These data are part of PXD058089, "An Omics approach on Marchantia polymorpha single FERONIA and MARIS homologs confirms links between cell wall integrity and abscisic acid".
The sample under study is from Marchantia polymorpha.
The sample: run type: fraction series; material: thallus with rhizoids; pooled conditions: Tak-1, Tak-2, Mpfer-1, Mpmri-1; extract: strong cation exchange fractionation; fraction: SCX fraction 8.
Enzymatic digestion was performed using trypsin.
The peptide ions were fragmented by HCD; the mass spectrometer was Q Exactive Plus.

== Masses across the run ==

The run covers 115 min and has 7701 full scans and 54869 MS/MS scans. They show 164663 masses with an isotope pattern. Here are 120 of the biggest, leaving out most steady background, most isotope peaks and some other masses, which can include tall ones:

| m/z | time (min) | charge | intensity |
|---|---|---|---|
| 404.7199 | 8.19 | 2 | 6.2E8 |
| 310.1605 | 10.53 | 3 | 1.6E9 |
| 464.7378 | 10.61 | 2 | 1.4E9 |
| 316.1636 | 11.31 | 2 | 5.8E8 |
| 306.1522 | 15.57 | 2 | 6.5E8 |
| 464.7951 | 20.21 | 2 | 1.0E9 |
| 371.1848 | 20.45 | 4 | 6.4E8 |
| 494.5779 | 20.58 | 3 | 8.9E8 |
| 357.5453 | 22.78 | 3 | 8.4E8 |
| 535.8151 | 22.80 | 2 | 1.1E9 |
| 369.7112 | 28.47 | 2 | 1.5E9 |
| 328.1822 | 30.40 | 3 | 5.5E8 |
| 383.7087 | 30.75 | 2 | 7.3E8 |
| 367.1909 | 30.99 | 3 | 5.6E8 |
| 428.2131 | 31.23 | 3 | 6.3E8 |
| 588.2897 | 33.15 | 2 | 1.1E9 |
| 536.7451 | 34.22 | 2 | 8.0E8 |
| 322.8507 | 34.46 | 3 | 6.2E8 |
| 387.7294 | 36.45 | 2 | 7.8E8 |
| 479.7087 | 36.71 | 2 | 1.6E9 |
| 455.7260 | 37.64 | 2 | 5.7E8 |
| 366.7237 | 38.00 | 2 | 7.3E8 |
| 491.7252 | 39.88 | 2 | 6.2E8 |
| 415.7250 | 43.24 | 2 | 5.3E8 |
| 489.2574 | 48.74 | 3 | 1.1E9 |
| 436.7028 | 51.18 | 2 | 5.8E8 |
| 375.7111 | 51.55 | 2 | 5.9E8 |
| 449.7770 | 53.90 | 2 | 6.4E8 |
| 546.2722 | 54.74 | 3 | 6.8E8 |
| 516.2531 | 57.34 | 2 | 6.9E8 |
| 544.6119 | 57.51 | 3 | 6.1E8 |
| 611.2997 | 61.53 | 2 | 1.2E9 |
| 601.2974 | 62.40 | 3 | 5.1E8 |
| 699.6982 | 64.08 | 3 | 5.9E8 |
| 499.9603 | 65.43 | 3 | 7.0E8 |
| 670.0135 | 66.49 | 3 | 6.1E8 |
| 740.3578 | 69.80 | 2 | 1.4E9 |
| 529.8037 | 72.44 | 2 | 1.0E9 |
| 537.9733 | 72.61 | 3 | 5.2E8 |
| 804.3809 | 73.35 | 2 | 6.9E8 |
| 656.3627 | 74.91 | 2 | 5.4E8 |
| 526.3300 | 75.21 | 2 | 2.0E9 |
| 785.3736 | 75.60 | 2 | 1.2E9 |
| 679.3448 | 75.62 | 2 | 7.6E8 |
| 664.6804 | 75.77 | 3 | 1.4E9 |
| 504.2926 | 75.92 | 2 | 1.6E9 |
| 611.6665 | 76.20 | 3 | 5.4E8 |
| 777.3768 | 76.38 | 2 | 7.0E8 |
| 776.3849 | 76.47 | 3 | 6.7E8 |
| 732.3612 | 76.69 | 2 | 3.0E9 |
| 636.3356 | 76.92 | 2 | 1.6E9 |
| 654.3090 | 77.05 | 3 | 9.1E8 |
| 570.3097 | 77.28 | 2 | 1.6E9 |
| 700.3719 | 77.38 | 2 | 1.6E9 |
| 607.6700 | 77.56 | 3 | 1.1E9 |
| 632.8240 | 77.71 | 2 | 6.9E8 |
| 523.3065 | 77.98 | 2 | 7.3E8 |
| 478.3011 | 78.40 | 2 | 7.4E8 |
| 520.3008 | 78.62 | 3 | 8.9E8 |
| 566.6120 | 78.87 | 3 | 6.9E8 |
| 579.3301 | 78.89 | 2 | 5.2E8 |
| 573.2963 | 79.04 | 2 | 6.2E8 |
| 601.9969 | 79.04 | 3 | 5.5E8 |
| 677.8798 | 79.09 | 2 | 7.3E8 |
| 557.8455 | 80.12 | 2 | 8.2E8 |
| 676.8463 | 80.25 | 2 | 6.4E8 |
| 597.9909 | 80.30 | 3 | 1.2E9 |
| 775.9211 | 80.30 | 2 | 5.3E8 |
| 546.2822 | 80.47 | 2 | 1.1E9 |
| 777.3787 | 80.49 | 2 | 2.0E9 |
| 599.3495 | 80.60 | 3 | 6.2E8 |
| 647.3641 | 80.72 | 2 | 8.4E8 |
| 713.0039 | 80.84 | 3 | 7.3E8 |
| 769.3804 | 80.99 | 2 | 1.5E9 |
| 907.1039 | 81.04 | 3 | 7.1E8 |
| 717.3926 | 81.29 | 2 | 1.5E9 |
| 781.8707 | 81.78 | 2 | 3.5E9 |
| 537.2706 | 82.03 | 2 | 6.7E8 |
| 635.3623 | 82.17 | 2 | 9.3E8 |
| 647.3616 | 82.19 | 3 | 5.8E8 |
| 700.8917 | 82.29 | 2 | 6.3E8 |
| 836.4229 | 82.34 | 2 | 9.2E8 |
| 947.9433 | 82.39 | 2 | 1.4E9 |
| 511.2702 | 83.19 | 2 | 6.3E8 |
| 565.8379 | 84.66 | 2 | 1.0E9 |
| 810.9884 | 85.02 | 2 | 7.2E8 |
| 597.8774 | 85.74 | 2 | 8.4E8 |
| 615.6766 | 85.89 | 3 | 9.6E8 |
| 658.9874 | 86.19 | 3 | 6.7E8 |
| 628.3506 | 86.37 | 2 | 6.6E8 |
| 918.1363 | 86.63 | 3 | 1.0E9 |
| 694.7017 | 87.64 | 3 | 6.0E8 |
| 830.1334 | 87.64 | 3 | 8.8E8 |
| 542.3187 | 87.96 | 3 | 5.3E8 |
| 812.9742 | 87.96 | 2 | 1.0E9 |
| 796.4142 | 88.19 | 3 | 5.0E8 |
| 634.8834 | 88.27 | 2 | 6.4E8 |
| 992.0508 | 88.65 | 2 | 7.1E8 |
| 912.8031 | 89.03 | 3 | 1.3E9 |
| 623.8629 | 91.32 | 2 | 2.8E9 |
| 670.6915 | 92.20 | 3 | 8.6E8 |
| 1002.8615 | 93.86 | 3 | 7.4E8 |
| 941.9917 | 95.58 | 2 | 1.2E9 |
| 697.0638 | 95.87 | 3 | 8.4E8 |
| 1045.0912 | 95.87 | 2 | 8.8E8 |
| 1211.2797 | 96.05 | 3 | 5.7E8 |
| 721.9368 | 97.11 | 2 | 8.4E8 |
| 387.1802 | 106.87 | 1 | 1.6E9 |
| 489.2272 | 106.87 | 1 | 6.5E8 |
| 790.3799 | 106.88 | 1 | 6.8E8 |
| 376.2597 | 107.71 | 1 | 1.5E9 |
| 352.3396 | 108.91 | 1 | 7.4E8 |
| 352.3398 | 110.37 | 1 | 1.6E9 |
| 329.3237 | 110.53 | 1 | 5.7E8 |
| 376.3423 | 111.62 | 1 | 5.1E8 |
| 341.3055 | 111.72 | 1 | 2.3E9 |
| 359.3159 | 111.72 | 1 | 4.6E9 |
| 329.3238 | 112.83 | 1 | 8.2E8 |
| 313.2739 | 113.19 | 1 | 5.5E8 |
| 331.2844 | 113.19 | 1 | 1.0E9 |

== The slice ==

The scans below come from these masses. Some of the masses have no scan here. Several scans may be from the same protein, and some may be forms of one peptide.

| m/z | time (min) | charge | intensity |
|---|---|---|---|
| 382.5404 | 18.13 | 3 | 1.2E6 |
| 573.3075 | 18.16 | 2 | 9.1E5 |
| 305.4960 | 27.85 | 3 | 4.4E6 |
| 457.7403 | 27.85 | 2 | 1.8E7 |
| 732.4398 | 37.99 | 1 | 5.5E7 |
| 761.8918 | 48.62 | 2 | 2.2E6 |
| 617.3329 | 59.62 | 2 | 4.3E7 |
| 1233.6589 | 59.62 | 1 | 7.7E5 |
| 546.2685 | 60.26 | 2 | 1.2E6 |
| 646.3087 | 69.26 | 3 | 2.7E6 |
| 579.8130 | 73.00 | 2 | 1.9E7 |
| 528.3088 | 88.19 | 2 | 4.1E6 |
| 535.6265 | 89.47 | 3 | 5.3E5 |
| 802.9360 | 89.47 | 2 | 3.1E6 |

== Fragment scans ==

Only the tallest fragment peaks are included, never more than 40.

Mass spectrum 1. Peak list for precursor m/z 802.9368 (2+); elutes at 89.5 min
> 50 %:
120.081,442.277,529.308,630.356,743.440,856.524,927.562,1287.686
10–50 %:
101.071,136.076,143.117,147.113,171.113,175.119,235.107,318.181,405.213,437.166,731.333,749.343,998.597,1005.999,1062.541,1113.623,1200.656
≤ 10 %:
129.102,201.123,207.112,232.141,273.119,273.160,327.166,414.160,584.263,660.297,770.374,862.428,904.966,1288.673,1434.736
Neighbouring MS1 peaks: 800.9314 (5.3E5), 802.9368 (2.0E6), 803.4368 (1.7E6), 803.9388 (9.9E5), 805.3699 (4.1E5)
Suggested sequence: GLFSSDAALLTSPLGR - 0.99
Marked peaks: 120.081 = Imm-F, 143.117 = a2, 171.113 = b2, 175.119 = y1, 207.112 = int FS-28, 232.141 = y2, 235.107 = int FS, 318.181 = b3, 405.213 = b4, 437.166 = int FSSD, 442.277 = y4, 529.308 = y5, 630.356 = y6, 660.297 = b7-18, 731.333 = b8-18, 743.440 = y7, 749.343 = b8, 856.524 = y8, 862.428 = b9, 927.562 = y9, 998.597 = y10, 1113.623 = y11, 1200.656 = y12, 1287.686 = y13

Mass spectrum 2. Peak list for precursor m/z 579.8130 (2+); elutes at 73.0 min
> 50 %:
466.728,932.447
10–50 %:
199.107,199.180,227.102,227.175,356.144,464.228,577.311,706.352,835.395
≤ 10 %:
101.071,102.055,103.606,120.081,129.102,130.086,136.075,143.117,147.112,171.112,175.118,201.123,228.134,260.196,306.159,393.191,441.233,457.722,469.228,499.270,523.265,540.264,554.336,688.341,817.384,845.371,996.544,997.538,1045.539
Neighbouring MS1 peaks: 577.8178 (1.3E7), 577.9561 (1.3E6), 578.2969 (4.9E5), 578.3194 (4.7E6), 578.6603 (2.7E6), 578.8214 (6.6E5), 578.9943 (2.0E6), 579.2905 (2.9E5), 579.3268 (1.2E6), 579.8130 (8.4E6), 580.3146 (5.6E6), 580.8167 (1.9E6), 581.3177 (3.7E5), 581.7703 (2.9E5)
Suggested sequence: ILPEEIASMR - 0.99
Marked peaks: 102.055 = Imm-E, 175.118 = y1, 199.107 = int PE-28, 199.180 = a2, 227.102 = int PE, 227.175 = b2, 306.159 = y2, 356.144 = int PEE, 393.191 = y3, 457.722 = y8-18^2, 464.228 = y4, 466.728 = y8^2, 469.228 = int LPEE, 523.265 = y9^2, 540.264 = int PEEIA, 577.311 = y5, 688.341 = y6-18, 706.352 = y6, 817.384 = y7-18, 835.395 = y7, 932.447 = y8, 1045.539 = y9

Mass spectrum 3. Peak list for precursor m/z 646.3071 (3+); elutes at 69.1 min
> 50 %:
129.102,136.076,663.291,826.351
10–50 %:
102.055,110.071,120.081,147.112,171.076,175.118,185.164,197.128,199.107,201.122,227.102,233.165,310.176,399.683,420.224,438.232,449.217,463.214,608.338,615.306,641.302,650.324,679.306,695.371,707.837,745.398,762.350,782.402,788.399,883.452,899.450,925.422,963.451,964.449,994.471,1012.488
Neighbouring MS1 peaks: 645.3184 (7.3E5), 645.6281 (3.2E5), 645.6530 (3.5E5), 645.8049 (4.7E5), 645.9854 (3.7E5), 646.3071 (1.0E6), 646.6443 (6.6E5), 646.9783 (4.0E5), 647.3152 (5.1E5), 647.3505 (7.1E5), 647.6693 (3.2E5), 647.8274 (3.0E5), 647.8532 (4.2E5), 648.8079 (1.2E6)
Suggested sequence: M[+15.9949]RFPDYVETSSGLQYK - 0.99
Marked peaks: 102.055 = Imm-E, 120.081 = Imm-F, 129.102 = y1-18, 136.076 = Imm-Y, 147.112 = y1, 310.176 = y2, 420.224 = y3-18, 438.232 = y3, 463.214 = b7^2, 608.338 = y5, 663.291 = b5, 695.371 = y6, 762.350 = b6-64, 782.402 = y7, 826.351 = b6, 883.452 = y8, 925.422 = b7, 994.471 = y9-18, 1012.488 = y9

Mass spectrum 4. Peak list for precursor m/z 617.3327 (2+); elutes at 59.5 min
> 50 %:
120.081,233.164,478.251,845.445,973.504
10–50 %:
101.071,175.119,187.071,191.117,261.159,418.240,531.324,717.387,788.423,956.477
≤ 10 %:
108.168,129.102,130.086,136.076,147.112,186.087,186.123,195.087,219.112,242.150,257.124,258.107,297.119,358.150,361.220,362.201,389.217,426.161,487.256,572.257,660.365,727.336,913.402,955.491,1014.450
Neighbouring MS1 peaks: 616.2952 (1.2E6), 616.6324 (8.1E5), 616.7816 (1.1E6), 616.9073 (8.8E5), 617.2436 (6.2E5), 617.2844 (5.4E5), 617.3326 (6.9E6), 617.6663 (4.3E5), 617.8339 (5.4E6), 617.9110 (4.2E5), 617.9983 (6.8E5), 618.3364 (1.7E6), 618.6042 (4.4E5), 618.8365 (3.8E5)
Suggested sequence: FIQGAGELGSVR - 0.99
Marked peaks: 101.071 = Imm-Q, 120.081 = Imm-F, 175.119 = y1, 186.087 = int QG, 187.071 = int GE, 233.164 = a2, 242.150 = int IQ, 257.124 = int QGA, 258.107 = int AGE, 261.159 = b2, 361.220 = y3, 389.217 = b3, 418.240 = y4, 478.251 = y10-18^2, 487.256 = y10^2, 531.324 = y5, 660.365 = y6, 717.387 = y7, 788.423 = y8, 845.445 = y9, 955.491 = y10-18, 956.477 = y10-17, 973.504 = y10

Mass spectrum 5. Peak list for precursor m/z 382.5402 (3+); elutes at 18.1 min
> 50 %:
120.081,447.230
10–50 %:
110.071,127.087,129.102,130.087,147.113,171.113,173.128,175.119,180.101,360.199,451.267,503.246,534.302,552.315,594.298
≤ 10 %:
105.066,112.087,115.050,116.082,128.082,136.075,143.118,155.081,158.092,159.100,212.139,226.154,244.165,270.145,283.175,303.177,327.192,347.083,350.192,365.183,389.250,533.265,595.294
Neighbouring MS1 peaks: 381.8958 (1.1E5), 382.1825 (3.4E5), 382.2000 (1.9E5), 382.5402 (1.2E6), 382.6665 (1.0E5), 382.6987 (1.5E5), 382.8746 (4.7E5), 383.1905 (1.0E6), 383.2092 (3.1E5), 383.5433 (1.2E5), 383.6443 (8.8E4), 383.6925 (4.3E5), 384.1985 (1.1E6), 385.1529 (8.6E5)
Suggested sequence: GPKPATFSGQR - 0.99
Marked peaks: 112.087 = Imm-R-17, 120.081 = Imm-F, 127.087 = a2, 155.081 = b2, 158.092 = y1-17, 175.119 = y1, 226.154 = int PK, 270.145 = int PAT, 283.175 = b3, 303.177 = y2, 350.192 = b7^2, 360.199 = y3, 447.230 = y4, 451.267 = b5, 534.302 = b6-18, 552.315 = b6, 594.298 = y5

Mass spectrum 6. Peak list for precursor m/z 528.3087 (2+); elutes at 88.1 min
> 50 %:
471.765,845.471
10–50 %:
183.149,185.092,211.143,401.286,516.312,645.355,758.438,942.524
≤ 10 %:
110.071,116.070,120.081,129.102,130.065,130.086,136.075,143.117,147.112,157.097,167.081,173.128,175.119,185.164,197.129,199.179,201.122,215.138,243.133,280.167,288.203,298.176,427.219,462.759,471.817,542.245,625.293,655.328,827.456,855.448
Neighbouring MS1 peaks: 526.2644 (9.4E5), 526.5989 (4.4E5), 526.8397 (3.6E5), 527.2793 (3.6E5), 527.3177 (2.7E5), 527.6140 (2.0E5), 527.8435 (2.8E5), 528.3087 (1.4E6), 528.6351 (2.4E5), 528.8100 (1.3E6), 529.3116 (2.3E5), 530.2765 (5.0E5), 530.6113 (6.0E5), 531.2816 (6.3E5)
Suggested sequence: LPSLEDILR - 0.99
Marked peaks: 157.097 = int PS-28, 167.081 = int PS-18, 173.128 = int SL-28, 175.119 = y1, 183.149 = a2, 185.092 = int PS, 201.122 = int SL, 211.143 = b2, 215.138 = int LE-28, 243.133 = int LE, 280.167 = b3-18, 288.203 = y2, 298.176 = b3, 401.286 = y3, 427.219 = int PSLE, 462.759 = y8-18^2, 471.765 = y8^2, 516.312 = y4, 542.245 = int PSLED, 645.355 = y5, 655.328 = b6, 758.438 = y6, 827.456 = y7-18, 845.471 = y7, 942.524 = y8

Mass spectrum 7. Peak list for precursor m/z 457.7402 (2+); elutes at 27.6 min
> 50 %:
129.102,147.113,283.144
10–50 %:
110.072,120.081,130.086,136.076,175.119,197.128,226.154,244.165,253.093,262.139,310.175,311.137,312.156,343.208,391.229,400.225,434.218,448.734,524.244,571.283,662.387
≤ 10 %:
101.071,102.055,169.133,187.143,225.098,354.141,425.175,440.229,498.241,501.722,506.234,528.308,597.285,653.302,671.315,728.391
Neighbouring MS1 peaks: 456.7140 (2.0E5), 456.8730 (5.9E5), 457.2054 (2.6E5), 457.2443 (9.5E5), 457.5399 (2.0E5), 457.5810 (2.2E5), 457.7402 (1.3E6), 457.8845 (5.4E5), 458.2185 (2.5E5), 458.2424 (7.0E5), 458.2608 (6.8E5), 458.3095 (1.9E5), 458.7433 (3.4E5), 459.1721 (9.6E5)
Suggested sequence: DHTAVFPK - 0.99
Marked peaks: 110.072 = Imm-H, 120.081 = Imm-F, 129.102 = y1-18, 130.086 = y1-17, 147.113 = y1, 225.098 = a2, 226.154 = y2-18, 244.165 = y2, 253.093 = b2, 354.141 = b3, 391.229 = y3, 400.225 = y7^2, 425.175 = b4, 448.734 = prec-18^2, 506.234 = b5-18, 524.244 = b5, 653.302 = b6-18, 662.387 = y6, 671.315 = b6

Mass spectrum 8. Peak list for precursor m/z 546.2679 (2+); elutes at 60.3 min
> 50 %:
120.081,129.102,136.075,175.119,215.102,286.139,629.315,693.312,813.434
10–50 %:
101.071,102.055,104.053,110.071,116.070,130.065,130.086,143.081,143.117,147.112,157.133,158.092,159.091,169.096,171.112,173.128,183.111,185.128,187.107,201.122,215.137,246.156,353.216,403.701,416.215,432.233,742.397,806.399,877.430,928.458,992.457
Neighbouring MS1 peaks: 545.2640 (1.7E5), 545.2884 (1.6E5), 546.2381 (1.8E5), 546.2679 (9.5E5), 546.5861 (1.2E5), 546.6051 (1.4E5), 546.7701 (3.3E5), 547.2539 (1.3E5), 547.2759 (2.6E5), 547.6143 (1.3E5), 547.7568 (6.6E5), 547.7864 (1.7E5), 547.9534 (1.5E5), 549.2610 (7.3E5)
Suggested sequence: VDALM[+15.9949]NWAR - 0.99
Marked peaks: 104.053 = Imm-M, 157.133 = int AL-28, 158.092 = y1-17, 159.091 = Imm-W, 175.119 = y1, 185.128 = int AL, 187.107 = a2, 215.102 = b2, 246.156 = y2, 286.139 = b3, 403.701 = y6^2, 432.233 = y3, 629.315 = y5-64, 693.312 = y5, 742.397 = y6-64, 806.399 = y6, 813.434 = y7-64, 877.430 = y7, 928.458 = y8-64, 992.457 = y8

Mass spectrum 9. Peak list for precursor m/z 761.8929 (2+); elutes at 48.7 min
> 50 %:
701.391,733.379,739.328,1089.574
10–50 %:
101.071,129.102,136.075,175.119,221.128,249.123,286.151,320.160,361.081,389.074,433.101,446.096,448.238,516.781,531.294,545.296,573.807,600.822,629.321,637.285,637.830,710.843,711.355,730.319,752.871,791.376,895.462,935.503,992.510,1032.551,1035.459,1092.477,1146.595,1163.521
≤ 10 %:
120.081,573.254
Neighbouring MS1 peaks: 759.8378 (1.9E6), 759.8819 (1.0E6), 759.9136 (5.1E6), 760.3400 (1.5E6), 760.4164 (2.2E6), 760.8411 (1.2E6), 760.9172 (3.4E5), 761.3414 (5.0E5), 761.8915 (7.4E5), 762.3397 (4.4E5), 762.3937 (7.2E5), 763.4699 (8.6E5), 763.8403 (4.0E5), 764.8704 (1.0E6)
Suggested sequence: unassigned

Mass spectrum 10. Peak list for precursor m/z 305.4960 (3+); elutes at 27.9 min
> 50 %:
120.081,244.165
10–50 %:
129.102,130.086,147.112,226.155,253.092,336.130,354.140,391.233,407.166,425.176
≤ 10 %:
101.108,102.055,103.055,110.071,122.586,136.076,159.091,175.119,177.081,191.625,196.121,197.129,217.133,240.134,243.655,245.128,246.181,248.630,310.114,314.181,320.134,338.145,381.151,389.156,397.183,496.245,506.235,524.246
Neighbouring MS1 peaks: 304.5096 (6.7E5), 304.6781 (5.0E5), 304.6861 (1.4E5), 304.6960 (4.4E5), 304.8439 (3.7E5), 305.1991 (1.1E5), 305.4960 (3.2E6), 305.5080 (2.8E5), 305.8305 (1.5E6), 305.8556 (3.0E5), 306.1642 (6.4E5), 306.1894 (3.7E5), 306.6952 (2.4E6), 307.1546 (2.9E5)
Same neutral mass as scan 7, at another charge and at about the same time. Recurring here: scan 7's b2, b3, b4, b5, y1, y2 and y3.
Suggested sequence: DHTAVFPK - 0.99
Marked peaks: 101.108 = Imm-K, 110.071 = Imm-H, 120.081 = Imm-F, 122.586 = y2^2, 129.102 = y1-18, 130.086 = y1-17, 147.112 = y1, 196.121 = y3^2, 217.133 = int FP-28, 226.155 = y2-18, 244.165 = y2, 245.128 = int FP, 253.092 = b2, 336.130 = b3-18, 354.140 = b3, 391.233 = y3, 397.183 = a4, 407.166 = b4-18, 425.176 = b4, 506.235 = b5-18, 524.246 = b5

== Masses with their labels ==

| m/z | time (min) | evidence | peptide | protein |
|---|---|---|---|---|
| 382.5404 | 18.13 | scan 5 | GPKPATFSGQR | peptidylprolyl isomerase (A0A176VCR8) |
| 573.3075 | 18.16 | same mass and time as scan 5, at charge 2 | GPKPATFSGQR | peptidylprolyl isomerase (A0A176VCR8) |
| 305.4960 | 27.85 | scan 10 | DHTAVFPK | Bet v I/Major latex protein domain-containing protein (A0AAF6BFV9) |
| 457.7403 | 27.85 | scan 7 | DHTAVFPK | Bet v I/Major latex protein domain-containing protein (A0AAF6BFV9) |
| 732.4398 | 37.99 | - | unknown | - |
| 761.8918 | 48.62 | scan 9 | unknown | - |
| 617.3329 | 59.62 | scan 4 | FIQGAGELGSVR | Bet v I/Major latex protein domain-containing protein (A0AAF6BFV9) |
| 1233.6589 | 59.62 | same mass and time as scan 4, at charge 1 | FIQGAGELGSVR | Bet v I/Major latex protein domain-containing protein (A0AAF6BFV9) |
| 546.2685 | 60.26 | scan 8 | VDALM[+15.9949]NWAR | NADH:ubiquinone oxidoreductase-like 20kDa subunit domain-containing protein (A0A2R6X1M2) |
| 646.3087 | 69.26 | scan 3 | M[+15.9949]RFPDYVETSSGLQYK | peptidylprolyl isomerase (A0A176VCR8) |
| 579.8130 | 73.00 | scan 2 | ILPEEIASMR | Bet v I/Major latex protein domain-containing protein (A0AAF6BFV9) |
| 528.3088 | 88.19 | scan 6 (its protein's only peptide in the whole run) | LPSLEDILR | Uncharacterized protein (A0A176VQM5) (rests on one peptide) |
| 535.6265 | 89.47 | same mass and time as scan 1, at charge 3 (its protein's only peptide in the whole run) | GLFSSDAALLTSPLGR | Peroxidase (A0A176W603) (rests on one peptide) |
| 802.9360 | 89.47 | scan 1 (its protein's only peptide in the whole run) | GLFSSDAALLTSPLGR | Peroxidase (A0A176W603) (rests on one peptide) |

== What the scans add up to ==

- Scans 2, 4, 7 and 10: 3 peptides of Bet v I/Major latex protein domain-containing protein (Mp_5g07330, A0AAF6BFV9). These scans cover residues 23-52 of its 160 residues.
- Scans 3 and 5: 2 peptides of peptidylprolyl isomerase (AXG93_2899s1200, A0A176VCR8). These scans cover residues 156-171 and 267-277 of its 306 residues.